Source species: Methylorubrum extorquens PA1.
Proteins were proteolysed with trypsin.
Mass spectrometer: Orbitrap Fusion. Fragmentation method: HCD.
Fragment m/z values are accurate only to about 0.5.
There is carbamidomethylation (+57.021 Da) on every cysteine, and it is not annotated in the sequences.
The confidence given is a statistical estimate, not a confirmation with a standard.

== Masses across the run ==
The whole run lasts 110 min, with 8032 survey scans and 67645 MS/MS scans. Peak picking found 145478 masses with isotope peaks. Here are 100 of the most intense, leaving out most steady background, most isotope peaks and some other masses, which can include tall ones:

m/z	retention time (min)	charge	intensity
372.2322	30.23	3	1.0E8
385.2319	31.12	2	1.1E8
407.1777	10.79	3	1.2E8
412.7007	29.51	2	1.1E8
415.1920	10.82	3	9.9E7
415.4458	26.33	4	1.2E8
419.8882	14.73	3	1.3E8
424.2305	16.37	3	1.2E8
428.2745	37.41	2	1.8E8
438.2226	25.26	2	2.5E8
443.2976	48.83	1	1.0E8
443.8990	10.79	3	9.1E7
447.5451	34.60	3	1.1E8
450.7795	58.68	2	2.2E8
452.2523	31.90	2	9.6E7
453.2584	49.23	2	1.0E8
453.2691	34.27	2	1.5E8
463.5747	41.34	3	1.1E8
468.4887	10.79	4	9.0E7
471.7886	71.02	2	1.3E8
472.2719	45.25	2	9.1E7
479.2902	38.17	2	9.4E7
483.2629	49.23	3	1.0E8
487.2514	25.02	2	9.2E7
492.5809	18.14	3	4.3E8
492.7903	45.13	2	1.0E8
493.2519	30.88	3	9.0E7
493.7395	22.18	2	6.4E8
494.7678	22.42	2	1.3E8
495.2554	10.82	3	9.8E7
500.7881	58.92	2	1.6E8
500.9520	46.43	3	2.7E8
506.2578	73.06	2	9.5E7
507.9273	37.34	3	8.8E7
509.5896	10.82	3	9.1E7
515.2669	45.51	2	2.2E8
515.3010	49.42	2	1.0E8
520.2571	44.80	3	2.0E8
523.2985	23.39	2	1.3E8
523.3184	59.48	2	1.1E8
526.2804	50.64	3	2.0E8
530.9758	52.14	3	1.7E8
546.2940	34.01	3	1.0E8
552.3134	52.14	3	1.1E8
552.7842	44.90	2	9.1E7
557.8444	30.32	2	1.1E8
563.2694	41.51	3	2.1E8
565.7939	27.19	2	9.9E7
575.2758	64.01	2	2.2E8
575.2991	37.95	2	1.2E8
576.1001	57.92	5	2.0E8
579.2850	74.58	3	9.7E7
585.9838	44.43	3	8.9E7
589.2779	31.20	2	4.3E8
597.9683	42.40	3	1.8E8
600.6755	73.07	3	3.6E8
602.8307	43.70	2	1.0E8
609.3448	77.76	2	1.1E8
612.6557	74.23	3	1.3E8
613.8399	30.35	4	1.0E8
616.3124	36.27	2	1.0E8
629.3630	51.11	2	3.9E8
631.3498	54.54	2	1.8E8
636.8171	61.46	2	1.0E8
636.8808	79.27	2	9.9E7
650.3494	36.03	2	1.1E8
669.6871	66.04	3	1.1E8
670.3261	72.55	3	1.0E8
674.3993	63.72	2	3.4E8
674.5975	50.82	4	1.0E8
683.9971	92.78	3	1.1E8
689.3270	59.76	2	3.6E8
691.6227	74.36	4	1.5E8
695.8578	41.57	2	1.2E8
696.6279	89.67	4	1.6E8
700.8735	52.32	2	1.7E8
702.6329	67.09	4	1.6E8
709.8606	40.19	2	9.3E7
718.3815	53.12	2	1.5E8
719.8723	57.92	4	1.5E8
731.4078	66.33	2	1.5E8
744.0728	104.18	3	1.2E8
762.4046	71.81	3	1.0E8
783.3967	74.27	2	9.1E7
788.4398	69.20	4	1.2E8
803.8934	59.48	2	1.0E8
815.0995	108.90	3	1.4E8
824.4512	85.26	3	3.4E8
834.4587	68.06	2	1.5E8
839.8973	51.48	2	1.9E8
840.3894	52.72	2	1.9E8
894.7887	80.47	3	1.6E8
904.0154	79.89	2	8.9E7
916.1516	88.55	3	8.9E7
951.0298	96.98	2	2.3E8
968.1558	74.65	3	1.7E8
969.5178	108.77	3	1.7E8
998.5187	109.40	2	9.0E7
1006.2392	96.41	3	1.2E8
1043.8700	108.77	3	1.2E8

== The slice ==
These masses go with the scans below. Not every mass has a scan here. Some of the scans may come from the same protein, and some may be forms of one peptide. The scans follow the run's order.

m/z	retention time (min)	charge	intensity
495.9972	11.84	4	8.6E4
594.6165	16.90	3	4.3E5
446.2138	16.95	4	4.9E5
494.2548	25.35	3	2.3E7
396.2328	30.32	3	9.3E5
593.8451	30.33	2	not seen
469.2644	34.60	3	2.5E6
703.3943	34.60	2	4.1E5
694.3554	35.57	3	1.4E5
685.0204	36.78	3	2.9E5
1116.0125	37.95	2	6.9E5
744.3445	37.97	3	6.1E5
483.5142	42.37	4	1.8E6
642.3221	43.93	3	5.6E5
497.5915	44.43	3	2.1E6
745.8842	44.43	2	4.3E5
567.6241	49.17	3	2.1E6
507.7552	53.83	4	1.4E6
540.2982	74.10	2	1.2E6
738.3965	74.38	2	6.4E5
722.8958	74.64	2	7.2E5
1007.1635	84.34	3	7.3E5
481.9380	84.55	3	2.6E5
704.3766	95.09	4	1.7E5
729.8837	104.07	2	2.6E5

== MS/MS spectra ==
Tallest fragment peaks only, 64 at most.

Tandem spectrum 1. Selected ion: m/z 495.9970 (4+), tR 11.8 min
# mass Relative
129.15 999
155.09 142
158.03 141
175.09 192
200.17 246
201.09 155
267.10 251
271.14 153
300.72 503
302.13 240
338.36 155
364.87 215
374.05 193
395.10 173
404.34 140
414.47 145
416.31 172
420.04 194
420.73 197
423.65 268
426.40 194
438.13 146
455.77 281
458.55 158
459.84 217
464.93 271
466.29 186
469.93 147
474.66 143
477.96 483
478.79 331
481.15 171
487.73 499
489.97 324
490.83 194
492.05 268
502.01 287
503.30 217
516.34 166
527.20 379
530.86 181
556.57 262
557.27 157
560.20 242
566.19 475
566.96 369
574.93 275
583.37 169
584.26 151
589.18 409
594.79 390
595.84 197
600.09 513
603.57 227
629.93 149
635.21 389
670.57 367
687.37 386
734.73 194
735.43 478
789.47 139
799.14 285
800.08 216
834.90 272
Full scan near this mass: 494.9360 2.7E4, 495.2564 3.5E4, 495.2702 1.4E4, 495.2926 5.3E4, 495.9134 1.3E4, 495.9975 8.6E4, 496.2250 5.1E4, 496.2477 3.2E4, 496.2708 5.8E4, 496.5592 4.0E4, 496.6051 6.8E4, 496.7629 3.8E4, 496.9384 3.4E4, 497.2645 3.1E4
Fragment ions:
175.09 → y_1 +R
477.96 → y_4 +DMG
566.19 → y_10^2+
635.21 → y_11^2+ +H
670.57 → y_12^2+ +A
799.14 → y_14^2+ +QE
594.79 → y_16^3+ +NA
200.17 → b_2 +AK
502.01 → y_9^2+ or b_14^3+
Call: AKNAQEAHEAVRPTDMGR [0.99]
Protein: DNA topoisomerase 1 (TopA, A0A2N9ANU1, Methylorubrum extorquens)

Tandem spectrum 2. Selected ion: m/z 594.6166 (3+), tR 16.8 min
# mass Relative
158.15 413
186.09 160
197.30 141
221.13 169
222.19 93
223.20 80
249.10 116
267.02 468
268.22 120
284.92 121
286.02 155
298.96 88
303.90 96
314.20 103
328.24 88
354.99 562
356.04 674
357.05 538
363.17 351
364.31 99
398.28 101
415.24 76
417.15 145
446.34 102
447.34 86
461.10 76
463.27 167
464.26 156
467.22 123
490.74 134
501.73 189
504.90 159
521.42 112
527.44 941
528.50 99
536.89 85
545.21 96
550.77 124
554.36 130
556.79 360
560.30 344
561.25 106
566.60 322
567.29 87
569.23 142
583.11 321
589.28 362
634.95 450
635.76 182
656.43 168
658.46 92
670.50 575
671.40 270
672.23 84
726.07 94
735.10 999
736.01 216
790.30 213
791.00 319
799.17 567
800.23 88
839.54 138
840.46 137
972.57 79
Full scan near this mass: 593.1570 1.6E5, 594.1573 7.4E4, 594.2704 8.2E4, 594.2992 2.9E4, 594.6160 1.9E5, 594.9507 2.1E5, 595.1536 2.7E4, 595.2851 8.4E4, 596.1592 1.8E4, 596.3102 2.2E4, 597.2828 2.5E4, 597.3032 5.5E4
Against scan 1, this peptide measures about 199.13 Da lighter. Recurring here: that scan's y_10^2+, y_11^2+, y_12^2+ and y_14^2+.
Fragment ions:
363.17 → y_3 +MGR
501.73 → y_9^2+
566.60 → y_10^2+ +E
634.95 → y_11^2+ +H
670.50 → y_12^2+ +A
735.10 → y_13^2+ +E
799.17 → y_14^2+ +Q
556.79 → y_15^3+ +A
186.09 → b_2 +NA
314.20 → b_3 +Q
461.10 → y_4-17
158.15 → a_2
415.24 → a_4
364.31 → y_3 M+1
Call: NAQEAHEAVRPTDMGR [0.99]
Protein: DNA topoisomerase 1 (TopA, A0A2N9ANU1, Methylorubrum extorquens)

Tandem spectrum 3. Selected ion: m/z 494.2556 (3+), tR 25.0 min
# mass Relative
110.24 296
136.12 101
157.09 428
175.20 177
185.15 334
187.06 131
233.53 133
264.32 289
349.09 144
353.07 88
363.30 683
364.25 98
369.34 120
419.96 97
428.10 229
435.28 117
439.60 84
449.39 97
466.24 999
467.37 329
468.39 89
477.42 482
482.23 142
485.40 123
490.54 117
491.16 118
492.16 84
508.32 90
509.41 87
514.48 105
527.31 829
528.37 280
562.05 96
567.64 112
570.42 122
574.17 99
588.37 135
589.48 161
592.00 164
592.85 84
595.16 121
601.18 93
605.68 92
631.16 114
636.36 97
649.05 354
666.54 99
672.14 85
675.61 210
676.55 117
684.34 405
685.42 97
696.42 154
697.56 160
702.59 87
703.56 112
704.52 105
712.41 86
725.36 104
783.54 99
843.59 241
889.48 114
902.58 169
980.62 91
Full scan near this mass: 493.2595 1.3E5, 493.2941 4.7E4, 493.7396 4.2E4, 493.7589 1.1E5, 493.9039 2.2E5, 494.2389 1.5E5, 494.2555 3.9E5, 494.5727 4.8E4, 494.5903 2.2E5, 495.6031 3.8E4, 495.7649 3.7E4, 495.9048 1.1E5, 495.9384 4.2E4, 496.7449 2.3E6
Fragment ions:
175.20 → y_1 +R
369.34 → y_3 +PP
466.24 → y_4 +P
696.42 → y_6 +TE
843.59 → y_7 +F
980.62 → y_8 +H
649.05 → y_11^2+ +STQ
684.34 → y_12^2+ +A
185.15 → b_2 +IA
508.32 → b_9^2+
157.09 → a_2 or y_1-18
605.68 → y_10^2+ or b_11^2+
110.24 → imm H
467.37 → y_4 M+1
Call: IASTQHFTEPPPR [0.99]
Protein: DNA topoisomerase 1 (TopA, A0A2N9ANU1, Methylorubrum extorquens)

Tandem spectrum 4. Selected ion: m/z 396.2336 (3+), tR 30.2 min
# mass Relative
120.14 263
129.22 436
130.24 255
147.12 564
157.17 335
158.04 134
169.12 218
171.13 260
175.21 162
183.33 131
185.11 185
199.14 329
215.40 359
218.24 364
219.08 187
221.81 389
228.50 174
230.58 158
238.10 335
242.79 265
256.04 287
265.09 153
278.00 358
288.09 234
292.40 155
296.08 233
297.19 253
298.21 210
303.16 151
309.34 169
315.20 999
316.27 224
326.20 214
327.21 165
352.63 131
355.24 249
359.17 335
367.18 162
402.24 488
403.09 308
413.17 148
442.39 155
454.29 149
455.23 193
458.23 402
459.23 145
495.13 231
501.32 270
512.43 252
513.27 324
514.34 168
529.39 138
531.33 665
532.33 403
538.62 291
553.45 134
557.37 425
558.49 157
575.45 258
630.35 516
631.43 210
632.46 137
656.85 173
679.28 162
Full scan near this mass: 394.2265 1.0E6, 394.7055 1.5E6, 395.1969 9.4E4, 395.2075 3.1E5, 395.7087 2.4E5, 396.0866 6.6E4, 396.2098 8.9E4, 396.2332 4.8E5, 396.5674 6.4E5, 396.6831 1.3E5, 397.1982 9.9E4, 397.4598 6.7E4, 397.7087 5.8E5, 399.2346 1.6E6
Fragment ions:
147.12 → y_1 +K
218.24 → y_2 +A
315.20 → y_3 +P
402.24 → y_4 +S
531.33 → y_5 +E
630.35 → y_6 +V
359.17 → b_3 +MKV
458.23 → b_4 +V
557.37 → b_5 +V
297.19 → y_3-18
459.23 → b_4 M+1
558.49 → b_5 M+1
631.43 → y_6 M+1
Call: MKVVVVESPAK [0.99]
Protein: DNA topoisomerase 1 (TopA, A0A2N9ANU1, Methylorubrum extorquens)

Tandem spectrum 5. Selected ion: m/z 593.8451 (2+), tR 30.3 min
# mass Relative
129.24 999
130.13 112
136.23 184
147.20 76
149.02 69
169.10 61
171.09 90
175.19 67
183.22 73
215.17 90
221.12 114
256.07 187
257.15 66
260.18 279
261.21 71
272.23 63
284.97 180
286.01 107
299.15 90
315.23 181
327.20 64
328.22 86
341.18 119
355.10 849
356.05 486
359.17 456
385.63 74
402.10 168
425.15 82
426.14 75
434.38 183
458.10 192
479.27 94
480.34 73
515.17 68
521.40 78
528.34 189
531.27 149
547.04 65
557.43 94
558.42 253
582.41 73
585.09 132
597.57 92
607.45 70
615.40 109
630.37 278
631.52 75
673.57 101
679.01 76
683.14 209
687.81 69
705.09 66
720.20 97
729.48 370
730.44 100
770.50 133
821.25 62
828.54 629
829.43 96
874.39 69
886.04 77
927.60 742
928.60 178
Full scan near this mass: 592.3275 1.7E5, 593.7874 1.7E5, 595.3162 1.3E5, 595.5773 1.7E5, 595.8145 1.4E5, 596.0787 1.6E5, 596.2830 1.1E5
The same neutral mass as scan 4, at another charge and at about the same time. Recurring here: that scan's b_3, b_5, y_1, y_3, y_5 and y_6.
Fragment ions:
147.20 → y_1 +K
315.23 → y_3 +PA
531.27 → y_5 +ES
630.37 → y_6 +V
729.48 → y_7 +V
828.54 → y_8 +V
927.60 → y_9 +V
528.34 → y_10^2+ +K
260.18 → b_2 +MK
359.17 → b_3 +V
557.43 → b_5 +VV
129.24 → y_1-18
341.18 → b_3-18
585.09 → prec-18^2+
631.52 → y_6 M+1
730.44 → y_7 M+1
829.43 → y_8 M+1
928.60 → y_9 M+1
Call: MKVVVVESPAK [0.99]
Protein: DNA topoisomerase 1 (TopA, A0A2N9ANU1, Methylorubrum extorquens)

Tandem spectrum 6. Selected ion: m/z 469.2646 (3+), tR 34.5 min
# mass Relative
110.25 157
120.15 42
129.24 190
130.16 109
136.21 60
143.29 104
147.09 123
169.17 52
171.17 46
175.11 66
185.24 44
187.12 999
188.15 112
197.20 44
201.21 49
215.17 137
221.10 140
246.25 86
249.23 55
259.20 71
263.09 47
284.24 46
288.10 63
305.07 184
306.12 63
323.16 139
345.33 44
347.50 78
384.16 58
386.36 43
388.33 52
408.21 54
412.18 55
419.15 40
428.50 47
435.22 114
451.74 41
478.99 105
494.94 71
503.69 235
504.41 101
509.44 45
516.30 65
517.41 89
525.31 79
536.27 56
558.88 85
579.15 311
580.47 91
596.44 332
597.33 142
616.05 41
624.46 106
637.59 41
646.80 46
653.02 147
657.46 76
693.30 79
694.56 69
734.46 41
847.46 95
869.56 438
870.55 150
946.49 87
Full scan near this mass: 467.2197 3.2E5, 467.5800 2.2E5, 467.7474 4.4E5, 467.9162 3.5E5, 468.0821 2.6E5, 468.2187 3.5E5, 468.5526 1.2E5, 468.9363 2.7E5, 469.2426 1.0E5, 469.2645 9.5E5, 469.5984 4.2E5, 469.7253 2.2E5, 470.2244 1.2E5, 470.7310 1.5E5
Fragment ions:
147.09 → y_1 +K
246.25 → y_2 +V
345.33 → y_3 +V
657.46 → y_7
869.56 → y_9 +PD
435.22 → y_9^2+
503.69 → y_10^2+ +H
596.44 → y_12^2+ +GQ
653.02 → y_13^2+ +L
215.17 → b_2 +TL
129.24 → y_1-18
558.88 → y_11-18^2+
197.20 → b_2-18
187.12 → a_2
110.25 → imm H
870.55 → y_9 M+1
Call: TLGQHPDGAALVVK [0.99]
Protein: DNA topoisomerase 1 (TopA, A0A2N9ANU1, Methylorubrum extorquens)

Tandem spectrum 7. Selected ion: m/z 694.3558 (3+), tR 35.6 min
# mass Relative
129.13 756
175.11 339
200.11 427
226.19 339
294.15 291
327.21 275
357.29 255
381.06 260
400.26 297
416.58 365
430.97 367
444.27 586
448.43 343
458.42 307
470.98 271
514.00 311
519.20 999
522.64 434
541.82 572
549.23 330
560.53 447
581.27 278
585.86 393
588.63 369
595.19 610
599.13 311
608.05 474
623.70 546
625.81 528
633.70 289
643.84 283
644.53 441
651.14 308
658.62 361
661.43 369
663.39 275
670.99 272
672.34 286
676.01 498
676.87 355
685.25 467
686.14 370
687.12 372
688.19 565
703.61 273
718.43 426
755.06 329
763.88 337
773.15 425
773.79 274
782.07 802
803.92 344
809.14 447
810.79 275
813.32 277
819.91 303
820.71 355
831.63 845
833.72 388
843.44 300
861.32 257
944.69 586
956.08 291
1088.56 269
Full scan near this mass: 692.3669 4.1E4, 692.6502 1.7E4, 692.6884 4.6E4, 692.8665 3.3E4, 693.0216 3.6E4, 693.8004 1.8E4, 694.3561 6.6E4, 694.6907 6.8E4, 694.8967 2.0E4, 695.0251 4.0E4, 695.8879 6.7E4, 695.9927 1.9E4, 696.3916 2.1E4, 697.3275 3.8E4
Fragment ions:
175.11 → y_1 +R
718.43 → y_6
831.63 → y_7 +L
685.25 → y_12^2+
782.07 → y_14^2+ +PP
294.15 → b_2 +RH
519.20 → b_4 +PQ
357.29 → b_6^2+ +PP
430.97 → b_7^2+ +F
625.81 → b_11^2+
810.79 → b_14^2+ +LQQ
129.13 → a_1
Call: RHPQPPFTTSTLQQEASR [0.99]
Protein: DNA topoisomerase 1 (TopA, A0A2N9ANU1, Methylorubrum extorquens)

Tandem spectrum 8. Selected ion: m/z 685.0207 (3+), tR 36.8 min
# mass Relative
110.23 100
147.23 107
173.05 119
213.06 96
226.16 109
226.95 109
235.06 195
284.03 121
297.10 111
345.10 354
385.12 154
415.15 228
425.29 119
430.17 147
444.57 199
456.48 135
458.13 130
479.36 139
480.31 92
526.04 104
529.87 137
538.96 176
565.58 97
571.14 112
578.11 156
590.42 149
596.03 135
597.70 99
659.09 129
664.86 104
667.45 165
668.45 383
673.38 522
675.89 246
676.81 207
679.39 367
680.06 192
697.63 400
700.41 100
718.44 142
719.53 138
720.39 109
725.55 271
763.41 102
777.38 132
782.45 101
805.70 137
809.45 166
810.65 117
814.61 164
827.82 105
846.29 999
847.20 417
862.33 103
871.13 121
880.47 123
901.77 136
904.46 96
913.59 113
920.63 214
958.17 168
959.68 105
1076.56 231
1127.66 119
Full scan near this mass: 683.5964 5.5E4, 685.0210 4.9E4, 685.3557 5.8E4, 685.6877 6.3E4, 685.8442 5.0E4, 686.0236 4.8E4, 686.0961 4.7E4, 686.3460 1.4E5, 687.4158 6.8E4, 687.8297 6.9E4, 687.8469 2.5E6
Fragment ions:
147.23 → y_1 +K
590.42 → y_5
718.44 → y_6 +Q
959.68 → y_8 +LQ
235.06 → b_2 +HP
668.45 → b_12^2+
700.41 → y_6-18
345.10 → b_3-18
846.29 → y_7 or y_15^2+
679.39 → prec-18^3+
Call: HPQPPFTTSTLQQEASRK [0.90]
Protein: DNA topoisomerase 1 (TopA, A0A2N9ANU1, Methylorubrum extorquens)

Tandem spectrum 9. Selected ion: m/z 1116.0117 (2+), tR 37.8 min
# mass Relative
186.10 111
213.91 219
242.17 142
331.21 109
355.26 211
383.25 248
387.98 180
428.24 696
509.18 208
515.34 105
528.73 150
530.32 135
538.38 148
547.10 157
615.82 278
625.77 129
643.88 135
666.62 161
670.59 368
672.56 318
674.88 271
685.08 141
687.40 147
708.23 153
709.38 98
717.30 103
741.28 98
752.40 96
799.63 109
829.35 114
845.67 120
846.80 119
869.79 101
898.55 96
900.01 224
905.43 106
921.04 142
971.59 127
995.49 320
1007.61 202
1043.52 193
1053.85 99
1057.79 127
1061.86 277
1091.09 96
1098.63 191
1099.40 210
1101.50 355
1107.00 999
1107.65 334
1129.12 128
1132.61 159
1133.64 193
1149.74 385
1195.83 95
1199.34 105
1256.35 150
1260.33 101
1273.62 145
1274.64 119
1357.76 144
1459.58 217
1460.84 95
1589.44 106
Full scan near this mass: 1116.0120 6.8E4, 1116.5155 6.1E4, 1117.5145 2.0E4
Fragment ions:
331.21 → y_3 +GVR
428.24 → y_4 +P
670.59 → y_7 +GGQ
799.63 → y_8 +E
1101.50 → y_12
1273.62 → y_14 +GD
1459.58 → y_16 +GE
995.49 → y_22^2+
242.17 → b_2 +QL
829.35 → b_9
538.38 → y_5-18
383.25 → b_4-17
1107.00 → prec-18^2+
Call: QLSASGVEGEGDGSSAEGGQPGVR [0.90]
Protein: DNA topoisomerase 1 (TopA, A0A2N9ANU1, Methylorubrum extorquens)

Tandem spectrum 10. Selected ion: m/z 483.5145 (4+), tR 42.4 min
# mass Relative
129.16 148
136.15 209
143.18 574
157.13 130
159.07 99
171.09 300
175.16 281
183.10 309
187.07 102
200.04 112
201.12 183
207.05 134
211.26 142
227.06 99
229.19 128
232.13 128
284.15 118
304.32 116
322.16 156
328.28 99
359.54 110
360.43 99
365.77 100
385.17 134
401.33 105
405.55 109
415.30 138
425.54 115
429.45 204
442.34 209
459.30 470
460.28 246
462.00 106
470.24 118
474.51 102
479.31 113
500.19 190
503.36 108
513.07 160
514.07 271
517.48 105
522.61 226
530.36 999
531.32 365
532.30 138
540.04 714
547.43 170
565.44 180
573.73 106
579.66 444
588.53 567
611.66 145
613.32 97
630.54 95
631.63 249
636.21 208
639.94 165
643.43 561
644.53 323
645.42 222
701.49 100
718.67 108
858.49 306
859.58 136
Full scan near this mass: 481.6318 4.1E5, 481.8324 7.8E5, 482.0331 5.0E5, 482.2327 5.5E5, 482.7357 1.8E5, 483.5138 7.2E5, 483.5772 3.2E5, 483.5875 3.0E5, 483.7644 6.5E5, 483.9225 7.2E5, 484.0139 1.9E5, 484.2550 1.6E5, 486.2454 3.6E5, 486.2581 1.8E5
Fragment ions:
175.16 → y_1 +R
232.13 → y_2 +G
459.30 → y_4 +NL
530.36 → y_5 +A
643.43 → y_6 +L
229.19 → b_2 +EV
565.44 → b_5 +AKH
540.04 → b_10^2+
588.53 → b_11^2+ +P
701.49 → b_13^2+ +IL
157.13 → y_1-18
328.28 → y_3-17
201.12 → a_2
479.31 → prec-18^4+
531.32 → y_5 M+1
Call: EVAKHPETGEPILANLGR [0.99]
Protein: DNA topoisomerase 1 (TopA, A0A2N9ANU1, Methylorubrum extorquens)

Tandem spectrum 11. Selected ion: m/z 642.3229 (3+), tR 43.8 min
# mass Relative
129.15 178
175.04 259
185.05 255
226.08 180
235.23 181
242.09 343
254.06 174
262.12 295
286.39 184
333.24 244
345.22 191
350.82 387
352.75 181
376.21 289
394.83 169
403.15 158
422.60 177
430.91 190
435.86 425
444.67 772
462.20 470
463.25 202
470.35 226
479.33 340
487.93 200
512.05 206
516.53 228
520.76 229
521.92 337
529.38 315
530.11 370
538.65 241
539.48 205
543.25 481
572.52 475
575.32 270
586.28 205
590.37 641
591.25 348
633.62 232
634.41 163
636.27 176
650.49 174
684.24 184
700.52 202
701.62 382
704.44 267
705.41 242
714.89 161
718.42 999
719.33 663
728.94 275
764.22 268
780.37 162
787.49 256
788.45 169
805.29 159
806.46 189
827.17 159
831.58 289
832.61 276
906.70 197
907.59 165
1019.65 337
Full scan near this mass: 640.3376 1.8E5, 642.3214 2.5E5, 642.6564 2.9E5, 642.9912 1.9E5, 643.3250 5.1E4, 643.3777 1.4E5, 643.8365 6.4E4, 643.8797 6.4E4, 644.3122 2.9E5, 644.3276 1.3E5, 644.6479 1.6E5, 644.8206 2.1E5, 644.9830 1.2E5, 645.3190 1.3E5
Against scan 8, this peptide measures about 128.09 Da lighter. Shared peaks include scan 8's b_2. Shifted by that mass: scan 8's y_5 to 462.20 (y_4 here), y_6 to 590.37 (y_5 here), y_8 to 831.58 (y_7 here).
Fragment ions:
175.04 → y_1 +R
262.12 → y_2 +S
333.24 → y_3 +A
462.20 → y_4 +E
590.37 → y_5 +Q
718.42 → y_6 +Q
831.58 → y_7 +L
1019.65 → y_9 +ST
235.23 → b_2 +HP
704.44 → b_6
352.75 → b_6^2+
805.29 → b_7 +T
906.70 → b_8 +T
345.22 → b_3-18
787.49 → b_7-18
463.25 → y_4 M+1
788.45 → b_7-18 M+1
Call: HPQPPFTTSTLQQEASR [0.99]
Protein: DNA topoisomerase 1 (TopA, A0A2N9ANU1, Methylorubrum extorquens)

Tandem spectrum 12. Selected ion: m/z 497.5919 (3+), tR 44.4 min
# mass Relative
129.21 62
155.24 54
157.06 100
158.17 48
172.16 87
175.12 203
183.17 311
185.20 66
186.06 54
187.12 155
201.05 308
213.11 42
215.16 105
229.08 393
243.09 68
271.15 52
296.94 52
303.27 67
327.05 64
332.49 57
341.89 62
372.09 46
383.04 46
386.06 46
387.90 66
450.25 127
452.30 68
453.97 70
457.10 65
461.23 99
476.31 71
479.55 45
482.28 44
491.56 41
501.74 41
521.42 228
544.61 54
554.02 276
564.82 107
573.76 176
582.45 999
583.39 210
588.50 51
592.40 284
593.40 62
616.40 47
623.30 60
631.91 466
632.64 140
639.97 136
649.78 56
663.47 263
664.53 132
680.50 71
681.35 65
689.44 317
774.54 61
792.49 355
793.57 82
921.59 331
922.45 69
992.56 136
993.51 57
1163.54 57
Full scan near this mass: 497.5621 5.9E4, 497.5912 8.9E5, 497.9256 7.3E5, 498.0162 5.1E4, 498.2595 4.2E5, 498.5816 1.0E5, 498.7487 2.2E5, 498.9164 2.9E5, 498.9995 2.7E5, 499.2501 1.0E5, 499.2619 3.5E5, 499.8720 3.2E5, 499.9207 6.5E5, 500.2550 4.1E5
Fragment ions:
175.12 → y_1 +R
303.27 → y_2 +K
592.40 → y_5 +AAF
663.47 → y_6 +A
792.49 → y_7 +E
921.59 → y_8 +E
461.23 → y_8^2+
992.56 → y_9 +A
554.02 → y_10^2+ +N
1163.54 → y_11 +G
582.45 → y_11^2+
631.91 → y_12^2+ +V
689.44 → y_13^2+ +D
229.08 → b_2 +LD
157.06 → y_1-18
452.30 → y_8-18^2+
482.28 → b_5-17
201.05 → a_2
450.25 → y_3 or b_9^2+
521.42 → y_4 or b_11^2+
593.40 → y_5 M+1
664.53 → y_6 M+1
793.57 → y_7 M+1
922.45 → y_8 M+1
993.51 → y_9 M+1
Call: LDVGNAEEAAAFKR [0.99]
Protein: DNA topoisomerase 1 (TopA, A0A2N9ANU1, Methylorubrum extorquens)

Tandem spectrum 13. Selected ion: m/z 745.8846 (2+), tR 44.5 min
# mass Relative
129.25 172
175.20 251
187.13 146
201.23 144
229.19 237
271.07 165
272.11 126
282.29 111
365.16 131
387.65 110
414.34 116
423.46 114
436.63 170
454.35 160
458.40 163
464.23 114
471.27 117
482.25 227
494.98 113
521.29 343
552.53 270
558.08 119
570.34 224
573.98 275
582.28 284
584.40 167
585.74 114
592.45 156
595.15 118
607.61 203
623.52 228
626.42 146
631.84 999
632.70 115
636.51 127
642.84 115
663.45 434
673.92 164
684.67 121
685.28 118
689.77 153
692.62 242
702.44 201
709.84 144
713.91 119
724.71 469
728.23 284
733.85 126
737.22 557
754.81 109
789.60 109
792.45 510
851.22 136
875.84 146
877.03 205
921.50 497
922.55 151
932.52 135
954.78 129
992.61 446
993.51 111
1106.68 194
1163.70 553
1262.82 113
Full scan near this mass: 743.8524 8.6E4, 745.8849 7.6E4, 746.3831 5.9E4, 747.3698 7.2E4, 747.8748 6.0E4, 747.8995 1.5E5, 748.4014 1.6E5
Same neutral mass as scan 12, at another charge and at about the same time. Recurring here: scan 12's y_1, y_5, y_6, y_7, y_8, y_9, y_11 and y_12^2+.
Fragment ions:
175.20 → y_1 +R
521.29 → y_4 +AFK
592.45 → y_5 +A
663.45 → y_6 +A
792.45 → y_7 +E
921.50 → y_8 +E
992.61 → y_9 +A
1106.68 → y_10 +N
1163.70 → y_11 +G
1262.82 → y_12 +V
631.84 → y_12^2+
229.19 → b_2 +LD
570.34 → b_6
482.25 → b_5-17
201.23 → a_2
471.27 → a_5
737.22 → prec-18^2+
922.55 → y_8 M+1
993.51 → y_9 M+1
Call: LDVGNAEEAAAFKR [0.99]
Protein: DNA topoisomerase 1 (TopA, A0A2N9ANU1, Methylorubrum extorquens)

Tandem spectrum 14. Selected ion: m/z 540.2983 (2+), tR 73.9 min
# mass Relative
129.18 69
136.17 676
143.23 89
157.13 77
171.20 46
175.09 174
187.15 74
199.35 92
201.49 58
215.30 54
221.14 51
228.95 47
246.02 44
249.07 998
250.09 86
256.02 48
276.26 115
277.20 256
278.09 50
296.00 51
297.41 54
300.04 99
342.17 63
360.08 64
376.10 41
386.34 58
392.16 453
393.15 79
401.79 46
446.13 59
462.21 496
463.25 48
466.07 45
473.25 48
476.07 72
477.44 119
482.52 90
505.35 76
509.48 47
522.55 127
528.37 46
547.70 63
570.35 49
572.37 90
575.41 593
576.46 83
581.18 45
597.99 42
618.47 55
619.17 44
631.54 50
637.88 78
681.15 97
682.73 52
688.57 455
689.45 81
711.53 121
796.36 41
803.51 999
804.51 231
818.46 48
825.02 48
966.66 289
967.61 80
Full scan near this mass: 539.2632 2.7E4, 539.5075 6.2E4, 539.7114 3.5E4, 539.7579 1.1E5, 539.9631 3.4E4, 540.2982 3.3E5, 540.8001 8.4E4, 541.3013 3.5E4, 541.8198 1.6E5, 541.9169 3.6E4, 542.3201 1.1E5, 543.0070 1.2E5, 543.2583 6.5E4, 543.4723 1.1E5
Fragment ions:
175.09 → y_1 +R
276.26 → y_2 +T
462.21 → y_3 +W
575.41 → y_4 +I
688.57 → y_5 +L
803.51 → y_6 +D
966.66 → y_7 +Y
277.20 → b_2 +LY
392.16 → b_3 +D
505.35 → b_4 +L
618.47 → b_5 +I
157.13 → y_1-18
249.07 → a_2
136.17 → imm Y
393.15 → b_3 M+1
463.25 → y_3 M+1
576.46 → y_4 M+1
689.45 → y_5 M+1
967.61 → y_7 M+1
Call: LYDLIWTR [0.99]
Protein: DNA topoisomerase 1 (TopA, A0A2N9ANU1, Methylorubrum extorquens)

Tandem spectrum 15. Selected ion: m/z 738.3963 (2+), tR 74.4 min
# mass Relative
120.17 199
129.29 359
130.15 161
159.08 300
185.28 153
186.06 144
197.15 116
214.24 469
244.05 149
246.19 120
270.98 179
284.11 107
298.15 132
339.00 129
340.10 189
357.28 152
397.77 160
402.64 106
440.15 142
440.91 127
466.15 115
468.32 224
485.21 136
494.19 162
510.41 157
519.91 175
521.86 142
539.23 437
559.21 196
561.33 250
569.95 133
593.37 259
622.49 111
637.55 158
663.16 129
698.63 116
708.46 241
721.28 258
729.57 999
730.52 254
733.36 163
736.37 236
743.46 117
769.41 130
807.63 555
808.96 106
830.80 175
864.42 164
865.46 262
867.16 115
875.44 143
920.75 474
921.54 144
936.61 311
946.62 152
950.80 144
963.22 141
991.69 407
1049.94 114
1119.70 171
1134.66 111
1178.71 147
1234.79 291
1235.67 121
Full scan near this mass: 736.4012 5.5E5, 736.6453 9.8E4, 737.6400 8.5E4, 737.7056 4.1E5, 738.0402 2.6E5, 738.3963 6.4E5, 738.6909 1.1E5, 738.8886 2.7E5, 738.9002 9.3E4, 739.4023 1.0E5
Fragment ions:
246.19 → y_2 +AR
593.37 → y_5 +AYL
708.46 → y_6 +D
807.63 → y_7 +V
920.75 → y_8 +L
991.69 → y_9 +A
1119.70 → y_10 +Q
1234.79 → y_11 +D
357.28 → b_3 +QID
485.21 → b_4 +Q
468.32 → b_4-17
865.46 → b_8-18
936.61 → b_9-18
214.24 → a_2
729.57 → prec-18^2+
1235.67 → y_11 M+1
Call: QIDQALVDAYLAR [0.99]
Protein: DNA topoisomerase 1 (TopA, A0A2N9ANU1, Methylorubrum extorquens)

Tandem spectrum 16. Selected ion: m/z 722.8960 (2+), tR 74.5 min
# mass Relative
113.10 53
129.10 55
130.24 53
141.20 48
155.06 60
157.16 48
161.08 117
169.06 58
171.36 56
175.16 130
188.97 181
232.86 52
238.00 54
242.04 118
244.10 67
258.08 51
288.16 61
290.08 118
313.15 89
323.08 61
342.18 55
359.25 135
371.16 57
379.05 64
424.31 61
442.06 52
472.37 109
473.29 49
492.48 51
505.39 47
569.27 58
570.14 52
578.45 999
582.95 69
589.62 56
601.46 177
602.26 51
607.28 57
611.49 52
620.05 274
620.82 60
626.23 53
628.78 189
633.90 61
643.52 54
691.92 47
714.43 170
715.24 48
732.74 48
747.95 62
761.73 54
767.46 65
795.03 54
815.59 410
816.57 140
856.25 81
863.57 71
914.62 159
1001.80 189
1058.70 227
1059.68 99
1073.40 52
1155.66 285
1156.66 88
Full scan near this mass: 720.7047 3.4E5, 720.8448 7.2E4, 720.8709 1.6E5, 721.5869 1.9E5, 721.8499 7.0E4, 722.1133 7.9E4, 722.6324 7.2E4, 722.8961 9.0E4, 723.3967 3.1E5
Fragment ions:
175.16 → y_1 +R
288.16 → y_2 +L
359.25 → y_3 +A
472.37 → y_4 +I
601.46 → y_5 +E
815.59 → y_7 +TL
914.62 → y_8 +V
1001.80 → y_9 +S
1058.70 → y_10 +G
1155.66 → y_11 +P
578.45 → y_11^2+
628.78 → y_12^2+ +T
188.97 → b_2 +GM
290.08 → b_3 +T
157.16 → y_1-18
342.18 → y_3-17
620.05 → y_12-18^2+
161.08 → a_2
602.26 → y_5 M+1
816.57 → y_7 M+1
1059.68 → y_10 M+1
1156.66 → y_11 M+1
Call: GMTPGSVTLEIALR [0.99]
Protein: DNA topoisomerase 1 (TopA, A0A2N9ANU1, Methylorubrum extorquens)

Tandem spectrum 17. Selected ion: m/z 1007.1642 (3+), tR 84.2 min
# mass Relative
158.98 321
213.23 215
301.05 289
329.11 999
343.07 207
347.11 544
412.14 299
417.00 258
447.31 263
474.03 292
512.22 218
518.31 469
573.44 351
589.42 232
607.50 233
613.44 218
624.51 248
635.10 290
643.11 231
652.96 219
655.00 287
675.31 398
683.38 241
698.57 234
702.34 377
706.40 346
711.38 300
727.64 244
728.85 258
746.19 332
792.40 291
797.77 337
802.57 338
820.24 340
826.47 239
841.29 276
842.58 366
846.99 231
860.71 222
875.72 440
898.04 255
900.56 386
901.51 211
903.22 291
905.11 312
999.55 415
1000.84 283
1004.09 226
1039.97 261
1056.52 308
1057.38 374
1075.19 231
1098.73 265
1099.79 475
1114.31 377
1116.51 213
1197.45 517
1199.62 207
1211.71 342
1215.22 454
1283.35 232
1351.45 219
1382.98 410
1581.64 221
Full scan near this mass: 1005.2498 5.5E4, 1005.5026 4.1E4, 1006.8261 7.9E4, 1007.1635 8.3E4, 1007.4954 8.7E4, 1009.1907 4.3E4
Fragment ions: none made
Call: no confident match

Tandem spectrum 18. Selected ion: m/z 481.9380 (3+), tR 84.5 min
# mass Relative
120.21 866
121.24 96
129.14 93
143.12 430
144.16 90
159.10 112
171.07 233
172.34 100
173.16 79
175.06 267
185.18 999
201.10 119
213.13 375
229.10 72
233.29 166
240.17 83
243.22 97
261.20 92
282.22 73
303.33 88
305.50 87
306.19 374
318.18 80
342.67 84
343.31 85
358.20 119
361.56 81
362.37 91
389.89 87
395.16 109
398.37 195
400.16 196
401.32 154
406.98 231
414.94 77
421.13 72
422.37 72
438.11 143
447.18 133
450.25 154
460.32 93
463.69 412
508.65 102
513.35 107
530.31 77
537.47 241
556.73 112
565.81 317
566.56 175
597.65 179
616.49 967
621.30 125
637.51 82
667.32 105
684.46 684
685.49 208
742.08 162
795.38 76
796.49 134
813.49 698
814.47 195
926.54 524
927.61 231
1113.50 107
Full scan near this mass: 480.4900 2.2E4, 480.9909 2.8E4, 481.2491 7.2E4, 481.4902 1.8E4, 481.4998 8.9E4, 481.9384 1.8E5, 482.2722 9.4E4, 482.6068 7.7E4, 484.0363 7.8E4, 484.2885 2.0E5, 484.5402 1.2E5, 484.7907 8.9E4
Fragment ions:
175.06 → y_1 +R
303.33 → y_2 +K
450.25 → y_3 +F
684.46 → y_5 +SF
813.49 → y_6 +E
926.54 → y_7 +L
463.69 → y_7^2+
537.47 → y_8^2+ +F
565.81 → y_9^2+ +G
616.49 → y_10^2+ +T
213.13 → b_2 +LV
667.32 → y_5-17
795.38 → y_6-18
185.18 → a_2
120.21 → imm F
685.49 → y_5 M+1
814.47 → y_6 M+1
927.61 → y_7 M+1
Call: LVTGFLESFFKR [0.99]
Protein: DNA topoisomerase 1 (TopA, A0A2N9ANU1, Methylorubrum extorquens)

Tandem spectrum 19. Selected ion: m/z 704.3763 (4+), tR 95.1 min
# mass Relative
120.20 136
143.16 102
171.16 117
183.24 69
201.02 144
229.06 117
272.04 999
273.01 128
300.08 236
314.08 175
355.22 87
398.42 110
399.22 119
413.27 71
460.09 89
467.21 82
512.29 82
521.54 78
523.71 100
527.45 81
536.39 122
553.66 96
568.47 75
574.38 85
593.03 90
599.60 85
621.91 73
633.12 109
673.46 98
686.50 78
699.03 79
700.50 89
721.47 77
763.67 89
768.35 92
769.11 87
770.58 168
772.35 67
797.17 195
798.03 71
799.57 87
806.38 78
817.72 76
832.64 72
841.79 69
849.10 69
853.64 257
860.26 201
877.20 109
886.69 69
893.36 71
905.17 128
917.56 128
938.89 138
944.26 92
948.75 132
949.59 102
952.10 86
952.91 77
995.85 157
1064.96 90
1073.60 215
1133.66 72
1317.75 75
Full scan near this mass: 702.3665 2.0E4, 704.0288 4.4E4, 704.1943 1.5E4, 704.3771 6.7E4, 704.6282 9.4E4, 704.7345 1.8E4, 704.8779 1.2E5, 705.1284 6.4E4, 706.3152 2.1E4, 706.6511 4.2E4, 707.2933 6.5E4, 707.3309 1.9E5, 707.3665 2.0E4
Fragment ions:
272.04 → y_2 +PR
944.26 → y_9
521.54 → y_10^2+ +P
768.35 → y_14^2+
797.17 → y_15^2+ +G
853.64 → y_16^2+ +L
938.89 → y_18^2+ +GL
995.85 → y_19^2+ +N
806.38 → y_23^3+
171.16 → b_2 +VA
300.08 → b_3 +E
399.22 → b_4 +V
512.29 → b_5 +L
413.27 → b_8^2+ +EAL
1064.96 → b_20^2+
772.35 → b_22^3+ +AD
143.16 → a_2
120.20 → imm F
Call: VAEVLEALNGLLGPHIFPEKADGGDPR [0.99]
Protein: DNA topoisomerase 1 (TopA, A0A2N9ANU1, Methylorubrum extorquens)

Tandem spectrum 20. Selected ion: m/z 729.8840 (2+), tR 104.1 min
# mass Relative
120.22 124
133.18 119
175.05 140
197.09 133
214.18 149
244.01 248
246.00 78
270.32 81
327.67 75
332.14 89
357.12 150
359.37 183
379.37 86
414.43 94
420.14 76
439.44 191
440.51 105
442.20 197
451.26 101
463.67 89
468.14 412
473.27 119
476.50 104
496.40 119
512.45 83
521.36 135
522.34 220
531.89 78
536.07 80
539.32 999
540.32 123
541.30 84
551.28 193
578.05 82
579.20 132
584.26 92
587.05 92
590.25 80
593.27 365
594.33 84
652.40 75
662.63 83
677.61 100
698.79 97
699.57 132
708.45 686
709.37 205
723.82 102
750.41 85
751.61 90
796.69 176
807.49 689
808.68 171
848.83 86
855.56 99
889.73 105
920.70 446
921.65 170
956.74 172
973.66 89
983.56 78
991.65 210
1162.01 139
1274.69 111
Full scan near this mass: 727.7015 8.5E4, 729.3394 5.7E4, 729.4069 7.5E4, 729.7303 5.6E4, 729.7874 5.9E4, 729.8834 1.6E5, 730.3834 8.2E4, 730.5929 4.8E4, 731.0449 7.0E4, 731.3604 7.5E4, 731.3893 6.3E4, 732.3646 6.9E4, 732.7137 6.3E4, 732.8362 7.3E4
Against scan 15, this peptide measures about 17.02 Da lighter. Shared peaks include that scan's y_5, y_6, y_7, y_8 and y_9. Moved by the same mass: scan 15's b_4 to 468.14.
Fragment ions:
175.05 → y_1 +R
359.37 → y_3 +LA
522.34 → y_4 +Y
593.27 → y_5 +A
708.45 → y_6 +D
807.49 → y_7 +V
920.70 → y_8 +L
991.65 → y_9 +A
496.40 → y_9^2+
468.14 → b_4
539.32 → b_5 +A
652.40 → b_6 +L
751.61 → b_7 +V
451.26 → b_4-17
521.36 → b_5-18
197.09 → a_2
540.32 → b_5 M+1
594.33 → y_5 M+1
709.37 → y_6 M+1
808.68 → y_7 M+1
921.65 → y_8 M+1
Call: (pyro)-QIDQALVDAYLAR [0.99]
Protein: DNA topoisomerase 1 (TopA, A0A2N9ANU1, Methylorubrum extorquens)

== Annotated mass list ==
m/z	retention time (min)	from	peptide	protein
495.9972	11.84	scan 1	AKNAQEAHEAVRPTDMGR	TopA
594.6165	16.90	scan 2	NAQEAHEAVRPTDMGR	TopA
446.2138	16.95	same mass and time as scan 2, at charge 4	NAQEAHEAVRPTDMGR	TopA
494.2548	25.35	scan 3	IASTQHFTEPPPR	TopA
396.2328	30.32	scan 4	MKVVVVESPAK	TopA
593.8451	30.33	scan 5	MKVVVVESPAK	TopA
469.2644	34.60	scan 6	TLGQHPDGAALVVK	TopA
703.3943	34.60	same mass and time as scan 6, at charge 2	TLGQHPDGAALVVK	TopA
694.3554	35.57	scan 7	RHPQPPFTTSTLQQEASR	TopA
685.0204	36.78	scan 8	HPQPPFTTSTLQQEASRK	TopA
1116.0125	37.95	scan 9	QLSASGVEGEGDGSSAEGGQPGVR	TopA
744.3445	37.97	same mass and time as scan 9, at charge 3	QLSASGVEGEGDGSSAEGGQPGVR	TopA
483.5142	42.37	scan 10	EVAKHPETGEPILANLGR	TopA
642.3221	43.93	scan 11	HPQPPFTTSTLQQEASR	TopA
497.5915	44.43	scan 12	LDVGNAEEAAAFKR	TopA
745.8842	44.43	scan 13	LDVGNAEEAAAFKR	TopA
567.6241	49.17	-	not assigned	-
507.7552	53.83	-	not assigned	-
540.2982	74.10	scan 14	LYDLIWTR	TopA
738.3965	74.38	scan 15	QIDQALVDAYLAR	TopA
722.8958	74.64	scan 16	GMTPGSVTLEIALR	TopA
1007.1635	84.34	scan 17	not assigned	-
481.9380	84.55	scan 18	LVTGFLESFFKR	TopA
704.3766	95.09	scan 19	VAEVLEALNGLLGPHIFPEKADGGDPR	TopA
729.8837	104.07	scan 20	(pyro)-QIDQALVDAYLAR	TopA

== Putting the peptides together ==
- Scans 1, 2, 3, 4, 5, 6, 7, 8, 9, 10, 11, 12, 13, 14, 15, 16, 18, 19 and 20: 16 peptides of DNA topoisomerase 1 (TopA, A0A2N9ANU1, Methylorubrum extorquens). These scans cover residues 1-11, 129-141, 222-235, 254-272, 343-360, 376-383, 457-469, 518-529, 576-602, 636-659, 704-717, 724-741 and 792-805 of its 910 residues.